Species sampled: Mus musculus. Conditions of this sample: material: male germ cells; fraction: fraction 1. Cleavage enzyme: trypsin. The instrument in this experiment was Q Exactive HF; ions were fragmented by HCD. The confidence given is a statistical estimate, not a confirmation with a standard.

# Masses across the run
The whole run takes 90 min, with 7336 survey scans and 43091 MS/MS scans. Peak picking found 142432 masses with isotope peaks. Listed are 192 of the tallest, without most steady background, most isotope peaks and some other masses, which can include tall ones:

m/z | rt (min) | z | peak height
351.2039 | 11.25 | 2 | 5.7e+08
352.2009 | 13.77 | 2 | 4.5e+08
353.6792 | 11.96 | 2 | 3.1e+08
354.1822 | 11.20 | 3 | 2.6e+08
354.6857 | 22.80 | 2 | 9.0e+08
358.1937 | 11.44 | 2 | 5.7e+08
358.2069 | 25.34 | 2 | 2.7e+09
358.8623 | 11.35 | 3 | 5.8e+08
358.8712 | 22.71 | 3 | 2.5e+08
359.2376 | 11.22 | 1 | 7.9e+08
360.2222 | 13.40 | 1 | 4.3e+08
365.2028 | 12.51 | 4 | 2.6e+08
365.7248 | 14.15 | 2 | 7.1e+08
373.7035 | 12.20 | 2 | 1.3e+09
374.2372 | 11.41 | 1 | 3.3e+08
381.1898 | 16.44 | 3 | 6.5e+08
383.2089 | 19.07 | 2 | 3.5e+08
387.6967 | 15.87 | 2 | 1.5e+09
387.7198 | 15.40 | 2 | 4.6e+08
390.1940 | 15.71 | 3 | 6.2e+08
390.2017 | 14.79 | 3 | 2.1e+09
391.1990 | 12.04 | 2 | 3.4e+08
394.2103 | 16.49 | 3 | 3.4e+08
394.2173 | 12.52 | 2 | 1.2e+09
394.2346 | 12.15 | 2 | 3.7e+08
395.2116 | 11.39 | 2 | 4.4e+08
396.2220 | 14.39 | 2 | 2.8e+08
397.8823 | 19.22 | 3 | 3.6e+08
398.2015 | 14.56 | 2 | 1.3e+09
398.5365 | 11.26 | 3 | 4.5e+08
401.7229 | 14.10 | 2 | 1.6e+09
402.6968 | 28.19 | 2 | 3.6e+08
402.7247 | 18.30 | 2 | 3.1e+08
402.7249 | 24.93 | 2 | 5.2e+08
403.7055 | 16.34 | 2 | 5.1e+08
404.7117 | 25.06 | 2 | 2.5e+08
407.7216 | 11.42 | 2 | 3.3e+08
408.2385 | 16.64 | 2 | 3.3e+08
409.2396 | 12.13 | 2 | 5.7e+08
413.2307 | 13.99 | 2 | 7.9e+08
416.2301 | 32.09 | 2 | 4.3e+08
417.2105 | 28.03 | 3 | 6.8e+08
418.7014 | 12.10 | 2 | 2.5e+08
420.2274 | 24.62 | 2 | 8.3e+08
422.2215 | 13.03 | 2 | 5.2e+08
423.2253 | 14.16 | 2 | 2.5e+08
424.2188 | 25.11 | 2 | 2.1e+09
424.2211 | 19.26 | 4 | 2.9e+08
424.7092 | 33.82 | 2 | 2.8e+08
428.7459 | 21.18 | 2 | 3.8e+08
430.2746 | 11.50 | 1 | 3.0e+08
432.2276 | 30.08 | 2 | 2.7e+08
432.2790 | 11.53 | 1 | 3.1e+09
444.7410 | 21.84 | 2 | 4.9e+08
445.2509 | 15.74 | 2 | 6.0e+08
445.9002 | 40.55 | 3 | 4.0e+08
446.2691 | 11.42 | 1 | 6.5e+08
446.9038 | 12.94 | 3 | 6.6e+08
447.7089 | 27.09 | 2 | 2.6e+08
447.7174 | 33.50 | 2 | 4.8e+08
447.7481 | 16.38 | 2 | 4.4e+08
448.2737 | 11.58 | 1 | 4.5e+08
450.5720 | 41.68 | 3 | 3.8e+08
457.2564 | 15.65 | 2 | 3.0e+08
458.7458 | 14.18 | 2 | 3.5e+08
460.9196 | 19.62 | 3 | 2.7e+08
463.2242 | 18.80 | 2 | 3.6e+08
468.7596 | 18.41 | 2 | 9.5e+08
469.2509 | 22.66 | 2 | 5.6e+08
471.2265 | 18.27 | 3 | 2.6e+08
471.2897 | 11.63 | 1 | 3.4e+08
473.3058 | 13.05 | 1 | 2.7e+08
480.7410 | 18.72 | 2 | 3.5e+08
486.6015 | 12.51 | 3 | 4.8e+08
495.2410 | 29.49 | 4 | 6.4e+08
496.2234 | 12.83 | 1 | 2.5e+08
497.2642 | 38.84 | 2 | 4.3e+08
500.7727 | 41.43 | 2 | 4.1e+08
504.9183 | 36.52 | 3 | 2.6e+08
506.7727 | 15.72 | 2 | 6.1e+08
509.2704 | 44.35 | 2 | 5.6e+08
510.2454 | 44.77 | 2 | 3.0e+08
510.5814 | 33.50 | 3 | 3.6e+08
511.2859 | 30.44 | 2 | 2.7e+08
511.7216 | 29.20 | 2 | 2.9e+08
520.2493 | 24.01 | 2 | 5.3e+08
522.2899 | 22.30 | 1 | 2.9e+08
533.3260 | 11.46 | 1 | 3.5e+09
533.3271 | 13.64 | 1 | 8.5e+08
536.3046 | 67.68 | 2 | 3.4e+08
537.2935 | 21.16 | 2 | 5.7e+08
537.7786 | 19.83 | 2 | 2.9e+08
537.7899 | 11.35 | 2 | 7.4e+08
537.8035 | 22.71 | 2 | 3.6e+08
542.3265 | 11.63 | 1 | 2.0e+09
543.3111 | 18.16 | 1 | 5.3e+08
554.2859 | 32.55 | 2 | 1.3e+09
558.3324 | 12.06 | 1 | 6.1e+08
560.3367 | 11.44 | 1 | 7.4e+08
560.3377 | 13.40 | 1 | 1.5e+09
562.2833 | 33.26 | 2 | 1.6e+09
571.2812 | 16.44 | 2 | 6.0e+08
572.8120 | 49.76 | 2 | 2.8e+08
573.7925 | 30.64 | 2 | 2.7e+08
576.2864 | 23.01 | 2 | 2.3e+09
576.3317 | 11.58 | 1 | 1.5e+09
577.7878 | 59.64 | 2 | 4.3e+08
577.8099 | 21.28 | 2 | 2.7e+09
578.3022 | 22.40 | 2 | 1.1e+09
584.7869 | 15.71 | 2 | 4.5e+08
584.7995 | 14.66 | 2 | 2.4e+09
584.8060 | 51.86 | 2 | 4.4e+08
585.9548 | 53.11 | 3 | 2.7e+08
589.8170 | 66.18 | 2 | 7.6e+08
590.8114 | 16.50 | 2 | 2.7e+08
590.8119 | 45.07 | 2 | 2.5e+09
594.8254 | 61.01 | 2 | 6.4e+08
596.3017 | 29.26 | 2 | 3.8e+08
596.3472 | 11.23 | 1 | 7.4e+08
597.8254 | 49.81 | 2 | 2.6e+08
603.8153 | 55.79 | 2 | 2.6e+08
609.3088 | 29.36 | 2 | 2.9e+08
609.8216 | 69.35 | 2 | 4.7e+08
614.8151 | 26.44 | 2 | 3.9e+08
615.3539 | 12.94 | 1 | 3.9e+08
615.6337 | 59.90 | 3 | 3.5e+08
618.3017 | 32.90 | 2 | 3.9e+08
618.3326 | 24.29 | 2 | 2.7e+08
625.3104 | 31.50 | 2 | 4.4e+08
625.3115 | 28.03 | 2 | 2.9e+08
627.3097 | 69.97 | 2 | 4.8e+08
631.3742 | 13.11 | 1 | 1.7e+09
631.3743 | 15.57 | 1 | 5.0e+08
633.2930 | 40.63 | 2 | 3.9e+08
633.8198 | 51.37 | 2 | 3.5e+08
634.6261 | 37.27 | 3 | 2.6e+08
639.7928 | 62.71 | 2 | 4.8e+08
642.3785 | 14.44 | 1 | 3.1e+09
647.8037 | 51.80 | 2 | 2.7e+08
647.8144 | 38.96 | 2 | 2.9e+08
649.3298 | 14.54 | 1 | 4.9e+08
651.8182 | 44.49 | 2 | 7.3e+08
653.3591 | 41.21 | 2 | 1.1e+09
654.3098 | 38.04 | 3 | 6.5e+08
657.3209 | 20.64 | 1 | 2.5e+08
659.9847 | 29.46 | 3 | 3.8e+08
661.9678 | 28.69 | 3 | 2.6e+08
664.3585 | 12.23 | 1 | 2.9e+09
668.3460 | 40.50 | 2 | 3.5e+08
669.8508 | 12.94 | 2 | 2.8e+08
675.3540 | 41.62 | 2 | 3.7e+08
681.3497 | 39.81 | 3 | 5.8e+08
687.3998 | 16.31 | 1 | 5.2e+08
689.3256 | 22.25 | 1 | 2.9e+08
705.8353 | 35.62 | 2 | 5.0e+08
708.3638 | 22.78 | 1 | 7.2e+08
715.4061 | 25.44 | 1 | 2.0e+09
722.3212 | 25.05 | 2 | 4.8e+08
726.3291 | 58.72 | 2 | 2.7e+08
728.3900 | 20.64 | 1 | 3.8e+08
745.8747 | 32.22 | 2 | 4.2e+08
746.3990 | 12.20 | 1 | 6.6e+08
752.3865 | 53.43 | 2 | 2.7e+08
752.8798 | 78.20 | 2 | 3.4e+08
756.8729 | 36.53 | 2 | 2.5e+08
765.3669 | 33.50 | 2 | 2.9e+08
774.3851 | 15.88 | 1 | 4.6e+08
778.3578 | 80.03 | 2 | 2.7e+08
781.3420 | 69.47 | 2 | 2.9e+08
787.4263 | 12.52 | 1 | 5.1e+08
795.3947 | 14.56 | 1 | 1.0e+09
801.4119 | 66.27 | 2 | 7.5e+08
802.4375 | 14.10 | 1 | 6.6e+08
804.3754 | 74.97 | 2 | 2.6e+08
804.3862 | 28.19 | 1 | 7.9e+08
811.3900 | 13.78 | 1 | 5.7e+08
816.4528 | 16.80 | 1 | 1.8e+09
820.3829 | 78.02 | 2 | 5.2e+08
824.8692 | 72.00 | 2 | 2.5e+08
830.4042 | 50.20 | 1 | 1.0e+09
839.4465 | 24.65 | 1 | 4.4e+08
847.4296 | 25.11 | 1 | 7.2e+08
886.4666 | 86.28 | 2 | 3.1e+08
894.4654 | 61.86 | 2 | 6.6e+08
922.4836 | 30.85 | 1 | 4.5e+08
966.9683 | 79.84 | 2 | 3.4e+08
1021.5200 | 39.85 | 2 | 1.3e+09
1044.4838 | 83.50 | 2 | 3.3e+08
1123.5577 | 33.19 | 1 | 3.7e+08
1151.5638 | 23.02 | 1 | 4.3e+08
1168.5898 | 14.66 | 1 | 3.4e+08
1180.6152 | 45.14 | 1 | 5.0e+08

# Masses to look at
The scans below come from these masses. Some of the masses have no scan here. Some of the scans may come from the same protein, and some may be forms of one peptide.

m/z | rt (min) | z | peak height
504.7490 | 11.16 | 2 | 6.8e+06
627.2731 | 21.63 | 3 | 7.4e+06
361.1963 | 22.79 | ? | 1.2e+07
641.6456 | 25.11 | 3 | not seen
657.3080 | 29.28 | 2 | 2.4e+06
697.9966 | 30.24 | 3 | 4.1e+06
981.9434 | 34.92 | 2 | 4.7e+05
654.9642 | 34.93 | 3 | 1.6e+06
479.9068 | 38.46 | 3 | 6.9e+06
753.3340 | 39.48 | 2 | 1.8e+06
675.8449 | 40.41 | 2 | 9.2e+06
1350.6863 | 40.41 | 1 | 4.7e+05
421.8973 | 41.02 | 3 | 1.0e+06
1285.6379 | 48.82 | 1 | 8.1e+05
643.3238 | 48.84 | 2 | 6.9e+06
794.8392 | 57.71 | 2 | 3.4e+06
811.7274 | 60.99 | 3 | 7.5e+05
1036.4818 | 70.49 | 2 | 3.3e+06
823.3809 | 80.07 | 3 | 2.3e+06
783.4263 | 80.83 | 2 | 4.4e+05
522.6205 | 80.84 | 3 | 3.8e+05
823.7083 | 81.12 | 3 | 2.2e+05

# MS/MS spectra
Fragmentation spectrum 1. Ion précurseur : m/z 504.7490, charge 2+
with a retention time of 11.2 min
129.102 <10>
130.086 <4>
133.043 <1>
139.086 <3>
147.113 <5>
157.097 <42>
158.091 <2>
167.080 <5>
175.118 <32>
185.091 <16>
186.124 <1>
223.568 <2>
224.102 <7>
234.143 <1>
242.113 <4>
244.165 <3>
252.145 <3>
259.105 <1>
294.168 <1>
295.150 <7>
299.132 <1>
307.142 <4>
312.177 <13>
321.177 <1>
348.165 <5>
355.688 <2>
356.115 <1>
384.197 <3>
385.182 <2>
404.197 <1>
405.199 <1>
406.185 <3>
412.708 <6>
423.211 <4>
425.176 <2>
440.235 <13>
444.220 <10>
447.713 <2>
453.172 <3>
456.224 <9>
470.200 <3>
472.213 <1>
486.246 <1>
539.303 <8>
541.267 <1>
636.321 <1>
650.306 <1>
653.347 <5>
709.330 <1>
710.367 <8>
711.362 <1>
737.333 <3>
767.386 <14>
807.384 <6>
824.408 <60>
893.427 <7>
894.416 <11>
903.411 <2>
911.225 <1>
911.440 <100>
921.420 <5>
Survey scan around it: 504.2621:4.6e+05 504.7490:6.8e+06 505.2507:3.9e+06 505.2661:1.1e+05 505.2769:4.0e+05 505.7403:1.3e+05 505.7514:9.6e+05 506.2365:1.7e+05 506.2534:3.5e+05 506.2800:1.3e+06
Annotated peaks:
175.118,y1
312.177,y2
440.235,y3
539.303,y4
653.347,y5
710.367,y6
355.688,y6 2+
767.386,y7
384.197,y7 2+
824.408,y8
412.708,y8 2+
911.440,y9
456.224,y9 2+
185.091,b2
242.113,b3
299.132,b4
470.200,b6
158.091,y1-NH3
294.168,y2-H2O
295.150,y2-NH3
423.211,y3-NH3
636.321,y5-NH3
807.384,y8-NH3
404.197,y8-NH3 2+
893.427,y9-H2O
894.416,y9-NH3
447.713,y9-NH3 2+
167.080,b2-H2O
224.102,b3-H2O
453.172,b6-NH3
157.097,a2
259.105,int. SGGG
Candidate: PSGGGNVQHR
ID confidence: confident, 99%
From: RNA-binding protein EWS (Ewsr1, Q61545)

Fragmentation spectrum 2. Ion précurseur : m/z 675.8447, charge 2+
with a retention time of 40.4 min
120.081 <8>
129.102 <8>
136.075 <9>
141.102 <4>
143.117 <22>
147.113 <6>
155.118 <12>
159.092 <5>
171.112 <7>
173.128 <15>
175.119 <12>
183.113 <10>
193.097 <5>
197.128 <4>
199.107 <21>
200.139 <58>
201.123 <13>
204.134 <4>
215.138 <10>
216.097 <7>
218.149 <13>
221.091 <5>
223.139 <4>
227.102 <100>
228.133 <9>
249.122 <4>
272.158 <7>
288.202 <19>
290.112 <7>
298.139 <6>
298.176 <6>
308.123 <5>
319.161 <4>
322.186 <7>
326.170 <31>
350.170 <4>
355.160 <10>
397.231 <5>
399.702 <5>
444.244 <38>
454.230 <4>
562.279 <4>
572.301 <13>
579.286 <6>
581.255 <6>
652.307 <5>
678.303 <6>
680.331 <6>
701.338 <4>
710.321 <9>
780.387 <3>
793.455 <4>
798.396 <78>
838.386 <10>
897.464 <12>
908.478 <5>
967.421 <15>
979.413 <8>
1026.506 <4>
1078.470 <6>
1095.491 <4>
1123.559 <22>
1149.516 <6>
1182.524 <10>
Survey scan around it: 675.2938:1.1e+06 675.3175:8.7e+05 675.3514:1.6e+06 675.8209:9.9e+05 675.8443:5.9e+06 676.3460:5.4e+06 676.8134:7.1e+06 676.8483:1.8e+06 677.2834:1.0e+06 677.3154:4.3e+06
Annotated peaks:
147.113,y1
218.149,y2
444.244,y4
572.301,y6
701.338,y7
798.396,y8
399.702,y8 2+
897.464,y9
1026.506,y10
1123.559,y11
562.279,y11 2+
228.133,b2
454.230,b4
129.102,y1-H2O
201.123,y2-NH3
780.387,y8-H2O
200.139,a2
298.139,int. APE
326.170,int. PEV
355.160,int. PEGA
581.255,int. PEGAPE
Candidate: NLPEVPEGAPEAK
ID confidence: confident, 99%
From: N-acetyltransferase ESCO2 (Esco2, Q8CIB9)
Looks chimeric with: GISQEQMQEFR, 2+, precursor 676.81. Ions: b2 171.112, y1 175.119, y2 322.186, y4 579.286, y5 710.321, y6 838.386, y7 967.421, y8 1095.491, y9 1182.524

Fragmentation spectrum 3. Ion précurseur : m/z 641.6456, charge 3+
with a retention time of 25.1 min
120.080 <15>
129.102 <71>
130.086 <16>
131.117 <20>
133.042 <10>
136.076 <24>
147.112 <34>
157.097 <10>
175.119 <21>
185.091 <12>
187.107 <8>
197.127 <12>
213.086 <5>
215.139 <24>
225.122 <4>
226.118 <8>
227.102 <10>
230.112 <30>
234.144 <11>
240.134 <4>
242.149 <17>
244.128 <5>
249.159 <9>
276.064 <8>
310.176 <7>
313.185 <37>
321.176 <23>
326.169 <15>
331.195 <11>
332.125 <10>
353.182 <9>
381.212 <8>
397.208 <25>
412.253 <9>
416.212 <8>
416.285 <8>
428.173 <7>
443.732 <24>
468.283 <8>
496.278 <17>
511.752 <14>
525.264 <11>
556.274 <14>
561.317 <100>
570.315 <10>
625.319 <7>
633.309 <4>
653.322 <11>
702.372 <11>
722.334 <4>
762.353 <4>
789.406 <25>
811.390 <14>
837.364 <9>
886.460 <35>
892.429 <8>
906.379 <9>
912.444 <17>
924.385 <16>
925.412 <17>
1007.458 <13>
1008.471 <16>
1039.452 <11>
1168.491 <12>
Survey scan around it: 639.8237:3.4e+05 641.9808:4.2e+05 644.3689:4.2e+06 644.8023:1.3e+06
Annotated peaks:
147.112,y1
234.144,y2
331.195,y3
702.372,y7
789.406,y8
886.460,y9
443.732,y9 2+
722.334,b6
837.364,b7
924.385,b8
129.102,y1-H2O
130.086,y1-NH3
313.185,y3-H2O
157.097,y3-H2O 2+
570.315,y5-H2O
906.379,b8-H2O
428.173,int. PSGGE
556.274,int. PSGGEK
136.076,imm(Y)
Candidate: KYSEVDDSLPSGGEKPSK
ID confidence: confident, 99%
From: CTD small phosphatase-like protein 2 (Ctdspl2, Q8BG15)

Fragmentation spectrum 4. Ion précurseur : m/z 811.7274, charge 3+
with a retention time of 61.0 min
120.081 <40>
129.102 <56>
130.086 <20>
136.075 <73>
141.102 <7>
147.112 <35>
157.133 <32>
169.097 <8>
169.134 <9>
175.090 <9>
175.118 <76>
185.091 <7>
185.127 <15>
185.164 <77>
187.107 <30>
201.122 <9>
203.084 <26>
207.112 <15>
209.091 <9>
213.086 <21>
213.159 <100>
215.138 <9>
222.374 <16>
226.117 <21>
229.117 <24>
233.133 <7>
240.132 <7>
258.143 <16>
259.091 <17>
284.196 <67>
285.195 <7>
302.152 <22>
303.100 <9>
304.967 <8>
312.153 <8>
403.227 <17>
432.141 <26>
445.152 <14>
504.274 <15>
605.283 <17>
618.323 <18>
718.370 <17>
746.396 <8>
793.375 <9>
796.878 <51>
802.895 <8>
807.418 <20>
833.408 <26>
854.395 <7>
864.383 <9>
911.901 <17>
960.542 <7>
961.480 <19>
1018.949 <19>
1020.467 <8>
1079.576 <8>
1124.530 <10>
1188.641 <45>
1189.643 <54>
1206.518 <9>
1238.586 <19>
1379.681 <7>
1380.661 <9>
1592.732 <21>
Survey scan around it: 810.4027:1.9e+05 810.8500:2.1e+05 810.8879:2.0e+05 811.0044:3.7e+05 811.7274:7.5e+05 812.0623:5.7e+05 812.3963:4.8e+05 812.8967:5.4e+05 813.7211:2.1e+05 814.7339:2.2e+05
Annotated peaks:
175.118,y1
403.227,y3
605.283,y5
718.370,y6
833.408,y7
961.480,y8
1238.586,y10
1380.661,y12
1592.732,y14
796.878,y14 2+
854.395,y15 2+
911.901,y16 2+
1018.949,y18 2+
213.159,b2
284.196,b3
1124.530,b11
185.164,a2
157.133,int. IA-CO
185.091,int. DP-CO
185.127,int. IA
201.122,int. IS
213.086,int. DP
229.117,int. IN(deam)
445.152,int. N(deam)VDD
136.075,imm(Y)
Candidate: VIAIN(deam)VDDPDAANYKDISDVER
ID confidence: confident, 98%
From: Inorganic pyrophosphatase (Ppa1, Q9D819)

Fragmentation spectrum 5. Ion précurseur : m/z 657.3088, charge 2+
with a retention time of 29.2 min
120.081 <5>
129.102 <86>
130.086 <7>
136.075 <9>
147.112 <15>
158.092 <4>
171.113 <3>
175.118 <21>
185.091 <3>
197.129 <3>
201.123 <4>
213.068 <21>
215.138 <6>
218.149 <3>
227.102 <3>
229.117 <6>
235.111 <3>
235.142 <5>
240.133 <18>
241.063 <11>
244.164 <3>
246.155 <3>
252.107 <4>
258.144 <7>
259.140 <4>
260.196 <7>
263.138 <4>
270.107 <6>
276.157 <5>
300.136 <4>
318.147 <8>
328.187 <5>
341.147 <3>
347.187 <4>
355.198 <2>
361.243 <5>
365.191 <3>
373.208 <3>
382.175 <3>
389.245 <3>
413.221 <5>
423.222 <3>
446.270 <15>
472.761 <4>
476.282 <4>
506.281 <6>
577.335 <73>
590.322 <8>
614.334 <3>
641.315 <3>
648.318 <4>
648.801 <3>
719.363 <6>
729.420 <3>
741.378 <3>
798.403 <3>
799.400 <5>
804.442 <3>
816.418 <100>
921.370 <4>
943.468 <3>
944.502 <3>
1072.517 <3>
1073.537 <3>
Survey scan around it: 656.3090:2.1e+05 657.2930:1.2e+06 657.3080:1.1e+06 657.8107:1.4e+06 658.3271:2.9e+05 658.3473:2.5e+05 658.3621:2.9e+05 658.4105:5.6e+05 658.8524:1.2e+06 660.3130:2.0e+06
Annotated peaks:
175.118,y1
389.245,y3
476.282,y4
590.322,y5
719.363,y6
816.418,y7
944.502,y8
472.761,y8 2+
1073.537,y9
241.063,b2
158.092,y1-NH3
259.140,y2-NH3
798.403,y7-H2O
799.400,y7-NH3
213.068,a2
648.801,p-NH3 2+
355.198,int. PEK
Candidate: C(pyrocam)PEKPENSLTR
ID confidence: leaning, 75%
From: Type II inositol 1,4,5-trisphosphate 5-phosphatase (Inpp5b, Q8K337), if the peptide is right

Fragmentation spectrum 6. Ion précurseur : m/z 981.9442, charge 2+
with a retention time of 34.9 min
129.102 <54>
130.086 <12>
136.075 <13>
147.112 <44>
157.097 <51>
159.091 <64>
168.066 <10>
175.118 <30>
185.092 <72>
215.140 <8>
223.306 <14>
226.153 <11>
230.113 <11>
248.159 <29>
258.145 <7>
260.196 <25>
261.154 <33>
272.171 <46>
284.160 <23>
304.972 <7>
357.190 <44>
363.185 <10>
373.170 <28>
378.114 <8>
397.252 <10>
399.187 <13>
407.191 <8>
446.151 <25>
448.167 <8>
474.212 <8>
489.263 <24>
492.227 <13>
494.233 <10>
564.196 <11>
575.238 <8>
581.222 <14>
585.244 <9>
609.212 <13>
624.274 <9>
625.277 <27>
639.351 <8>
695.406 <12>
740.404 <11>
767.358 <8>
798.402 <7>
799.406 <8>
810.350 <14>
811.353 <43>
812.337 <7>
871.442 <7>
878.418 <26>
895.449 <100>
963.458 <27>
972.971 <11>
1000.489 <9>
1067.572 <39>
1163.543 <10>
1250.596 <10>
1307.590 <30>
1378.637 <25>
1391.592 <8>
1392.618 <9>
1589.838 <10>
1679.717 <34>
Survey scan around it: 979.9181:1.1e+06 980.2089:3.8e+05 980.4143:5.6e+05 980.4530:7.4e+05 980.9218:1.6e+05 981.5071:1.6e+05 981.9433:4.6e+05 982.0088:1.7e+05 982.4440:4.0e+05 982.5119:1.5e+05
Annotated peaks:
147.112,y1
260.196,y2
397.252,y3
639.351,y5
740.404,y6
871.442,y7
1000.489,y8
1163.543,y9
1250.596,y10
1307.590,y11
1378.637,y12
1679.717,y15
185.092,b2
284.160,b3
399.187,b4
585.244,b6
129.102,y1-H2O
130.086,y1-NH3
157.097,a2
136.075,imm(Y)
Candidate: SPVN(deam)GEAGSYEMTNQHIK
ID confidence: confident, 99%
From: CTD small phosphatase-like protein 2 (Ctdspl2, Q8BG15)

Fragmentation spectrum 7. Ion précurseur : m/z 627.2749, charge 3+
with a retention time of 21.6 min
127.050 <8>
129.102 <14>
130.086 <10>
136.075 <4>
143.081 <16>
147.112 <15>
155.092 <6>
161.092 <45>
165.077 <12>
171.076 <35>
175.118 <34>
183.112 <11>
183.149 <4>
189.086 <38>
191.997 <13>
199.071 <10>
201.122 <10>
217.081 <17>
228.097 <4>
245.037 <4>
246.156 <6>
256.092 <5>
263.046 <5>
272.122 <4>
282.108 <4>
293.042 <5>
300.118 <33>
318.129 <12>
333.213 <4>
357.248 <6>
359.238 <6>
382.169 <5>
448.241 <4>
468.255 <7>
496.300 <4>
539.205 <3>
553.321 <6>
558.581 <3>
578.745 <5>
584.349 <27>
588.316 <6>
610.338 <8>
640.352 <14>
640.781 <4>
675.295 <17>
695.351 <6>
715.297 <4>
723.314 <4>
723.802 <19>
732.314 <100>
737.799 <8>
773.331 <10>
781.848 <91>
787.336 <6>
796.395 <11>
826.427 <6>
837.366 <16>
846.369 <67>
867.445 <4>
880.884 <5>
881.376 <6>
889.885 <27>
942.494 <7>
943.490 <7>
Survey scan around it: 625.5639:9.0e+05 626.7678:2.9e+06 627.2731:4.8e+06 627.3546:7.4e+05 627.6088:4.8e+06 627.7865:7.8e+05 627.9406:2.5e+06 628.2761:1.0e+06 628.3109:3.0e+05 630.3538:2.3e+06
Annotated peaks: no assignments
Candidate: no reliable match

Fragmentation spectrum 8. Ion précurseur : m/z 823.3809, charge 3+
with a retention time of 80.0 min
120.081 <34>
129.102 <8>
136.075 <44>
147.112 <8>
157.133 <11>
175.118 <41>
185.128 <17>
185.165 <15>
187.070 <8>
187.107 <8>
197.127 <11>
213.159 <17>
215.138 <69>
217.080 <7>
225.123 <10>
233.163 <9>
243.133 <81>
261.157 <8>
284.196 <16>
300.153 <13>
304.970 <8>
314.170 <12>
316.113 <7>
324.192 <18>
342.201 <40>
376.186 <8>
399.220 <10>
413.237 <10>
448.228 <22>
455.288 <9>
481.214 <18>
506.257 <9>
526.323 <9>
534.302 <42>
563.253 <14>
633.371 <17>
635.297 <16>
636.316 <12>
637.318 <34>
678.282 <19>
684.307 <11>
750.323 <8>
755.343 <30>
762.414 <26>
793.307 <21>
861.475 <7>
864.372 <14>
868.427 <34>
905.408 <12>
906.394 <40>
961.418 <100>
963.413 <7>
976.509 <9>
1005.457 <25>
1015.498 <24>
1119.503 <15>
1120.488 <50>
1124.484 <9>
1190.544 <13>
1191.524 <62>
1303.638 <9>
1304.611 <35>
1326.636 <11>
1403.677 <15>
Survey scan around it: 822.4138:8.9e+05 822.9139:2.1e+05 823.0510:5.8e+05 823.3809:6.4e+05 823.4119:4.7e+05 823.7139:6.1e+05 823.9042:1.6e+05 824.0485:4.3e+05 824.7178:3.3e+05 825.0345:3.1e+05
Annotated peaks:
175.118,y1
506.257,y4
635.297,y5
750.323,y6
864.372,y7
961.418,y8
481.214,y8 2+
1124.484,y9
684.307,b6
755.343,b7
868.427,b8
1015.498,b9
1326.636,b12-H2O
376.186,int. FLD
120.081,imm(F)
136.075,imm(Y)
Candidate: DNFHGLAIFLDTYPNDETTER
ID confidence: confident, 99%
From: Vesicular integral-membrane protein VIP36 (Lman2, Q9DBH5)

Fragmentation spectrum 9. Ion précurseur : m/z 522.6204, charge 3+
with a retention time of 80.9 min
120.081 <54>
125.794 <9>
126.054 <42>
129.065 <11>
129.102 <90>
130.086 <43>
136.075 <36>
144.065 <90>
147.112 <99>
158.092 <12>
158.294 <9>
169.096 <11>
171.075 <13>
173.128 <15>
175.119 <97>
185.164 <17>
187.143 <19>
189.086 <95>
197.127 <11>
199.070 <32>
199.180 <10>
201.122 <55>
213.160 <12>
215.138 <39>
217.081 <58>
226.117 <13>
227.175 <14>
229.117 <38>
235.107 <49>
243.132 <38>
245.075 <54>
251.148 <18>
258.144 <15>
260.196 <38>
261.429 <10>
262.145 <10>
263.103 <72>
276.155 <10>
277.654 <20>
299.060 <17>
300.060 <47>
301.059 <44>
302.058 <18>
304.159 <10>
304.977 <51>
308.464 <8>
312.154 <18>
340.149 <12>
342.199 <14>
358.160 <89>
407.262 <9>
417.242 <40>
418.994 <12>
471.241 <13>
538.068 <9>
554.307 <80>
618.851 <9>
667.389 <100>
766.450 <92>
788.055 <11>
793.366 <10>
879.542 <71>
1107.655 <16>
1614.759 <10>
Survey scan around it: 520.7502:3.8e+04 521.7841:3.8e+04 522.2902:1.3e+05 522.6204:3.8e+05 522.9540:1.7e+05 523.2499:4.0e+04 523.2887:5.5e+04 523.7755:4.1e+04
Annotated peaks:
175.119,y1
304.159,y2
417.242,y3
554.307,y4
277.654,y4 2+
667.389,y5
766.450,y6
879.542,y7
1107.655,y9
618.851,y10 2+
217.081,b2
158.092,y1-NH3
199.070,b2-H2O
312.154,b3-H2O
189.086,a2
340.149,int. IED-H2O
358.160,int. IED
471.241,int. IEDI
Candidate: DTIEDILVLHLER
ID confidence: confident, 99%
From: Type II inositol 1,4,5-trisphosphate 5-phosphatase (Inpp5b, Q8K337)

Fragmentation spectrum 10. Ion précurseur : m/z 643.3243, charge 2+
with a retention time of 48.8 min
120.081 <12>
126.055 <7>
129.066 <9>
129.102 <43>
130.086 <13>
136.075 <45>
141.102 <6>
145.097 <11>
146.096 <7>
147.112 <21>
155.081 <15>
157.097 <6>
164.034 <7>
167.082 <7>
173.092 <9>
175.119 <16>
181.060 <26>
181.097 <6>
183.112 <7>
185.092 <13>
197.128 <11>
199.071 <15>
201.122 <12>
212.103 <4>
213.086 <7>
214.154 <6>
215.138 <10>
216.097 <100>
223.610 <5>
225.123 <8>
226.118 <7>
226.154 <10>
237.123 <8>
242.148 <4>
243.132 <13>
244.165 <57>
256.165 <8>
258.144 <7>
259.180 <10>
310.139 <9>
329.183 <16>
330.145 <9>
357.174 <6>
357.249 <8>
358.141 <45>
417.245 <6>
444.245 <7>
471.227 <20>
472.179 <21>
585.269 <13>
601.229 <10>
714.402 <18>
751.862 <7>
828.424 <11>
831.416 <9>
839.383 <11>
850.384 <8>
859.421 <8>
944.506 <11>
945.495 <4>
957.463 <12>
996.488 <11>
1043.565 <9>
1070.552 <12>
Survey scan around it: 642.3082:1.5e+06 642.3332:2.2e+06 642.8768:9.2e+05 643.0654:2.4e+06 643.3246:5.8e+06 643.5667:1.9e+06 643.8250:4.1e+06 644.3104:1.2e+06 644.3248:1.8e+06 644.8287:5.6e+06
Annotated peaks:
147.112,y1
244.165,y2
357.249,y3
828.424,y7
957.463,y8
1070.552,y9
216.097,b2
329.183,b3
129.102,y1-H2O
130.086,y1-NH3
226.154,y2-H2O
199.071,b2-NH3
357.174,int. LEN
358.141,int. PME
471.227,int. PMEI
Candidate: SQLENPMEIPK
ID confidence: confident, 99%
From: Type II inositol 1,4,5-trisphosphate 5-phosphatase (Inpp5b, Q8K337)

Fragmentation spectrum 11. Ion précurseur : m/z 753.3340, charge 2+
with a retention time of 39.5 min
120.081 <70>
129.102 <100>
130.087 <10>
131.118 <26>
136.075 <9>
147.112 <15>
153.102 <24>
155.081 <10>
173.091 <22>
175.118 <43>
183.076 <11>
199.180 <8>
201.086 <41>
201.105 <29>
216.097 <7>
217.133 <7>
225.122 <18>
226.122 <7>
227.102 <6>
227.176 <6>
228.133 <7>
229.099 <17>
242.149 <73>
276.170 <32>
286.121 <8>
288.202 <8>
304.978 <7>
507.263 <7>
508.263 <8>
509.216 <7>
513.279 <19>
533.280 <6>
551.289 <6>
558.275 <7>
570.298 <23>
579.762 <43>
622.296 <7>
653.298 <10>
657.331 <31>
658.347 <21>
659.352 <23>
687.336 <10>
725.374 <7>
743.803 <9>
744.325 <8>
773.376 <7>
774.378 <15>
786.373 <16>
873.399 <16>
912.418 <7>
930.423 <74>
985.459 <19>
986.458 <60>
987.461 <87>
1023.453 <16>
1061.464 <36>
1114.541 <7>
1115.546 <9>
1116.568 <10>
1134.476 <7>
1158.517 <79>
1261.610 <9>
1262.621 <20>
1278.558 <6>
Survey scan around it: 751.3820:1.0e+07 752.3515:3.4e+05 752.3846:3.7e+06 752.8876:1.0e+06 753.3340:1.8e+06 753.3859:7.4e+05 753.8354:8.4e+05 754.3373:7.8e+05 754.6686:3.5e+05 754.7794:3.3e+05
Annotated peaks:
175.118,y1
513.279,y5
570.298,y6
657.331,y7
786.373,y8
873.399,y9
930.423,y10
1061.464,y11
1158.517,y12
579.762,y12 2+
653.298,y13 2+
201.086,b2
912.418,y10-H2O
183.076,b2-H2O
173.091,a2
744.325,p-H2O 2+
155.081,int. GP
201.105,int. PM-CO
229.099,int. PM
286.121,int. PMG
120.081,imm(F)
Candidate: EAFPMGSESGPPSGR
ID confidence: confident, 99%
From: Splicing regulator ARVCF (Arvcf, P98203)

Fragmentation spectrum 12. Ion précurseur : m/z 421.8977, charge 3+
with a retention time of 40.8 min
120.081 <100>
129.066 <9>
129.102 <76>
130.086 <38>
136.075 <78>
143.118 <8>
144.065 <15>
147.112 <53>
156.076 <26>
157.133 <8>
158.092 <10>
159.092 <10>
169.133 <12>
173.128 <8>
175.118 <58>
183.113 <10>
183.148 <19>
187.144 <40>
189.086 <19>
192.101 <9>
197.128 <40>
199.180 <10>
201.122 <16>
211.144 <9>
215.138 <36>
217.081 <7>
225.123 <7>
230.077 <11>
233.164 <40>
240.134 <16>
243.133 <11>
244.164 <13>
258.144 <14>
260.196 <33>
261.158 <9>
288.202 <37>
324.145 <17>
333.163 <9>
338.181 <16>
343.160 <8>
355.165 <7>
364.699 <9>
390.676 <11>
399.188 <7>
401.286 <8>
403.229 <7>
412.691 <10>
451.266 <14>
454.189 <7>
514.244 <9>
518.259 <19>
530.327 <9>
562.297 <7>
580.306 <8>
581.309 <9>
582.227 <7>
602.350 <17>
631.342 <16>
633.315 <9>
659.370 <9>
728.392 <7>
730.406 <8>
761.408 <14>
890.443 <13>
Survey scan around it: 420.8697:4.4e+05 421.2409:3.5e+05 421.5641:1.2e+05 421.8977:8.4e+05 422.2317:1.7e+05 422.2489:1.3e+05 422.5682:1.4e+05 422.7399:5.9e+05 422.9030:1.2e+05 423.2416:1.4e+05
Annotated peaks:
147.112,y1
260.196,y2
633.315,y5
761.408,y6
890.443,y7
261.158,b2
129.102,y1-H2O
130.086,y1-NH3
728.392,b6-H2O
364.699,b6-H2O 2+
233.164,a2
120.081,imm(F)
Candidate: LFLEKDEEIK
ID confidence: fairly confident, 90%

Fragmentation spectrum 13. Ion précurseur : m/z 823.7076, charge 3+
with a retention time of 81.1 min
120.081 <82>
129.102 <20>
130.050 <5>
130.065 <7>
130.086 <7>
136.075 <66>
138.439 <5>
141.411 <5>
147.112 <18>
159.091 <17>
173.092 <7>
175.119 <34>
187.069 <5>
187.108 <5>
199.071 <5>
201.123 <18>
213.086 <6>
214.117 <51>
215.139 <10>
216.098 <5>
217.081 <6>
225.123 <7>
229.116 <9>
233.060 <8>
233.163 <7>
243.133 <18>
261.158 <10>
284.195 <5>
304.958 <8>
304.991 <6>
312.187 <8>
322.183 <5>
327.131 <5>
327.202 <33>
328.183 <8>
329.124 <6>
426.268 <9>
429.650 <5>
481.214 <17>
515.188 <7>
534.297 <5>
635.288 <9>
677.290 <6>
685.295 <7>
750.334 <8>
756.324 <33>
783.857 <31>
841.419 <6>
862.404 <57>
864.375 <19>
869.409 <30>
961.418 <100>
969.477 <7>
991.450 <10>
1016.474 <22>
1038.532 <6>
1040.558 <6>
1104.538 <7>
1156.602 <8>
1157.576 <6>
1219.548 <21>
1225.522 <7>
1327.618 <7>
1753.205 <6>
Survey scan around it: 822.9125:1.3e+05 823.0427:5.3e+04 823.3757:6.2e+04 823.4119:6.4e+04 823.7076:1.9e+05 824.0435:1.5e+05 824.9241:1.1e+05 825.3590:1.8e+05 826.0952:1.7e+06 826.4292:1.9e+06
Relative to scan 8, the neutral mass is about 0.98 Da heavier. Shared peaks include scan 8's y1, y5, y6, y7, y8 and y8 2+. Moved by the same mass: that scan's b6 to 685.295, b7 to 756.324, b8 to 869.409, b9 to 1016.474.
Annotated peaks:
175.119,y1
635.288,y5
750.334,y6
864.375,y7
961.418,y8
481.214,y8 2+
1225.522,y10
515.188,b4
685.295,b6
756.324,b7
869.409,b8
1016.474,b9
969.477,y17-NH3 2+
1327.618,b12-H2O
841.419,a8
199.071,int. DT-H2O
201.123,int. LD-CO
217.081,int. DT
229.116,int. LD
233.163,int. IF-CO
261.158,int. IF
327.131,int. PND
120.081,imm(F)
136.075,imm(Y)
Candidate: DN(deam)FHGLAIFLDTYPNDETTER
ID confidence: fairly confident, 95%
From: Vesicular integral-membrane protein VIP36 (Lman2, Q9DBH5)

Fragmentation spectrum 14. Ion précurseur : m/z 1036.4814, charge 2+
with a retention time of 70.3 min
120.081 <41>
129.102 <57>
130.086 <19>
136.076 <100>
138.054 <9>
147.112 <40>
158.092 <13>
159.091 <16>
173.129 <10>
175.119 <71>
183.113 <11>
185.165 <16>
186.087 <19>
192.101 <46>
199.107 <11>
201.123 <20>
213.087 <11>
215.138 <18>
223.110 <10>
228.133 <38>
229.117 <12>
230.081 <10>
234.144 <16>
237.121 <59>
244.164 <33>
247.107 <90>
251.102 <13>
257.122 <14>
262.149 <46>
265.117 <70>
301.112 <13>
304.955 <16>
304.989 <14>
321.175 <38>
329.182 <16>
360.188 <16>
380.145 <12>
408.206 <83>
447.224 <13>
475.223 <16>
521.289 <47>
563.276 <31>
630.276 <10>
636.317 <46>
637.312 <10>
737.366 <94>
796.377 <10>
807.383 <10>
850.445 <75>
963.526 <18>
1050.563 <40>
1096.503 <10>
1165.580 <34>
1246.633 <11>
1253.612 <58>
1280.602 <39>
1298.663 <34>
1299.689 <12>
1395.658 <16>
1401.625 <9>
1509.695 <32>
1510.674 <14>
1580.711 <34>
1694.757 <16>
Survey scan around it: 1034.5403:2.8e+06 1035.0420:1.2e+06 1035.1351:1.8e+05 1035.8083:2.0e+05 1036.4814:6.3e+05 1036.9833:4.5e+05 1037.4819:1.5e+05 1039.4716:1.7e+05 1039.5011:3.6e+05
Annotated peaks:
147.112,y1
234.144,y2
321.175,y3
408.206,y4
521.289,y5
636.317,y6
737.366,y7
850.445,y8
963.526,y9
1050.563,y10
1165.580,y11
1280.602,y12
1509.695,y14
1580.711,y15
1694.757,y16
265.117,b2
563.276,b5
129.102,y1-H2O
130.086,y1-NH3
247.107,b2-H2O
360.188,b3-H2O
475.223,b4-NH3
237.121,a2
158.092,int. NA-CO
173.129,int. SL-CO
183.113,int. SL-H2O
186.087,int. NA
201.123,int. SL
215.138,int. TL
228.133,int. LN
229.117,int. DI
301.112,int. NAD
329.182,int. TLN
136.076,imm(Y)
Candidate: YTLNADNDDSLLTDISSSK
ID confidence: confident, 99%
From: N-acetyltransferase ESCO2 (Esco2, Q8CIB9)

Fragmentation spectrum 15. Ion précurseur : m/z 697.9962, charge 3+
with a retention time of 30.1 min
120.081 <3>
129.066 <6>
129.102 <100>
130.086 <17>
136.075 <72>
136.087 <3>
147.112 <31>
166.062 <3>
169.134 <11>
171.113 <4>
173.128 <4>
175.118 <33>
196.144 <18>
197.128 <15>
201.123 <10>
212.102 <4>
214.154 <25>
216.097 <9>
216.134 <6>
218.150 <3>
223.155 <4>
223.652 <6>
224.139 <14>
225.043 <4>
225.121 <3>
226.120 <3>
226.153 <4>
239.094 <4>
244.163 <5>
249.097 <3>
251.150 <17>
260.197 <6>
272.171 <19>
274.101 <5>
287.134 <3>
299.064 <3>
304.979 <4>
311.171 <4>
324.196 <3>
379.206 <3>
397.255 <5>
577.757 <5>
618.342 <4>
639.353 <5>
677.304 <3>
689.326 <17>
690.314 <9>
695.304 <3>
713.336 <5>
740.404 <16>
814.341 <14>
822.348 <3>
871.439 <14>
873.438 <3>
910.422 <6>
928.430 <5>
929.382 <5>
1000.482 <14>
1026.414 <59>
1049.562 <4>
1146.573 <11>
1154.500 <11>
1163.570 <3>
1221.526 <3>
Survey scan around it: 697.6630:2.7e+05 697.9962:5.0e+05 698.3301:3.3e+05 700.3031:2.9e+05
Annotated peaks:
147.112,y1
260.197,y2
397.255,y3
639.353,y5
740.404,y6
871.439,y7
1000.482,y8
1163.570,y9
216.134,b2
713.336,b7
928.430,b10
129.102,y1-H2O
130.086,y1-NH3
910.422,b10-H2O
216.097,int. AGS
379.206,int. QHI
136.075,imm(Y)
Candidate: KSPVN(deam)GEAGSYEMTNQHIK with an M+1 precursor
ID confidence: fairly confident, 90%
From: CTD small phosphatase-like protein 2 (Ctdspl2, Q8BG15)

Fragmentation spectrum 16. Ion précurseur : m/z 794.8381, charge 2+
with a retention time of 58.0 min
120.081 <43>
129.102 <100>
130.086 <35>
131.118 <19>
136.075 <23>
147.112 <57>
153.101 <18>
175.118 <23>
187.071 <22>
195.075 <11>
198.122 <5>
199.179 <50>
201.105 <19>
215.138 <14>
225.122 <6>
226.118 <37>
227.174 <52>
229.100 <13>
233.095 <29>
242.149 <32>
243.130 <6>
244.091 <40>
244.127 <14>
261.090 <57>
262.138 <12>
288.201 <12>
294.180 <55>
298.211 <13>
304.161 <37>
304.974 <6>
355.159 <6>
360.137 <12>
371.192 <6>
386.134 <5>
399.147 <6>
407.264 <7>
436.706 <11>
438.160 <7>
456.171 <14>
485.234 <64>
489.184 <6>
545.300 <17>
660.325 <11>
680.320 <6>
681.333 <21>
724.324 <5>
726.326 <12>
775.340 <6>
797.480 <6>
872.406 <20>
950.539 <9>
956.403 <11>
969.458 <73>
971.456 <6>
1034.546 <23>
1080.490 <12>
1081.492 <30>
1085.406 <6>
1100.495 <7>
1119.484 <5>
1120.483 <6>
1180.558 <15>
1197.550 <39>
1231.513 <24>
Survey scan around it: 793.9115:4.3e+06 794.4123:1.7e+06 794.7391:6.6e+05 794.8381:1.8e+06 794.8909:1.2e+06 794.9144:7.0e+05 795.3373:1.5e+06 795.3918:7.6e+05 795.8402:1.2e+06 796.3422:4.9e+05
Annotated peaks:
175.118,y1
288.201,y2
545.300,y4
660.325,y5
872.406,y7
436.706,y7 2+
969.458,y8
485.234,y8 2+
1100.495,y9
1197.550,y10
261.090,b2
489.184,b4
233.095,a2
360.137,int. MPM
456.171,int. PDDQ
Candidate: MEMPMPPDDQELR
ID confidence: confident, 99%
From: Calcium homeostasis endoplasmic reticulum protein (Cherp, Q8CGZ0)
Looks chimeric with: LQEEHSLQDVIFK, 2+, precursor 793.41. Ions: y1 147.112, b2 242.149, y2 294.180, b3 371.192, y3 407.264, b6 724.324, b9 1080.490

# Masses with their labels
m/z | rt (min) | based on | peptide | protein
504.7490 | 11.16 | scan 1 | PSGGGNVQHR | Ewsr1
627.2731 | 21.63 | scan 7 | not assigned | -
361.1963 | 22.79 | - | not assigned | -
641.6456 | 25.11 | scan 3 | KYSEVDDSLPSGGEKPSK | Ctdspl2
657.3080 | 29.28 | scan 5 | C(pyrocam)PEKPENSLTR (uncertain) | Inpp5b, if the peptide is right
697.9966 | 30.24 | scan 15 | KSPVN(deam)GEAGSYEMTNQHIK with an M+1 precursor | Ctdspl2
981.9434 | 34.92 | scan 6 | SPVN(deam)GEAGSYEMTNQHIK | Ctdspl2
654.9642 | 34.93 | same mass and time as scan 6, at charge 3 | SPVN(deam)GEAGSYEMTNQHIK | Ctdspl2
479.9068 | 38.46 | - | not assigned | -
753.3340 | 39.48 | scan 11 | EAFPMGSESGPPSGR | Arvcf
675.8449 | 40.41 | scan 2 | NLPEVPEGAPEAK | Esco2
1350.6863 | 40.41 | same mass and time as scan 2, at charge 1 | NLPEVPEGAPEAK | Esco2
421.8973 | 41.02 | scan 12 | LFLEKDEEIK | -
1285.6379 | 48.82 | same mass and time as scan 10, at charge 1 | SQLENPMEIPK | Inpp5b
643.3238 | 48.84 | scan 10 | SQLENPMEIPK | Inpp5b
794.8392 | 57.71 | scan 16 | MEMPMPPDDQELR | Cherp
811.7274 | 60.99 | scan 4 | VIAIN(deam)VDDPDAANYKDISDVER | Ppa1
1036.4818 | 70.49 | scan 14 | YTLNADNDDSLLTDISSSK | Esco2
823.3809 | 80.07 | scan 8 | DNFHGLAIFLDTYPNDETTER | Lman2
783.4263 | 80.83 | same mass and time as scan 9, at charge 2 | DTIEDILVLHLER | Inpp5b
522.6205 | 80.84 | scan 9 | DTIEDILVLHLER | Inpp5b
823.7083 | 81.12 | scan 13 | DN(deam)FHGLAIFLDTYPNDETTER | Lman2

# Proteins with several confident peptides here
- Scans 2 and 14: 2 peptides of N-acetyltransferase ESCO2 (Esco2, Q8CIB9). These scans cover residues 13-31 and 244-256 of its 592 residues.
- Scans 3, 6 and 15: 3 peptides of CTD small phosphatase-like protein 2 (Ctdspl2, Q8BG15). These scans cover residues 26-43 and 103-121 of its 465 residues.
- Scans 9 and 10: 2 peptides of Type II inositol 1,4,5-trisphosphate 5-phosphatase (Inpp5b, Q8K337). These scans cover residues 755-767 and 821-831 of its 993 residues. Scan 5 may belong here too.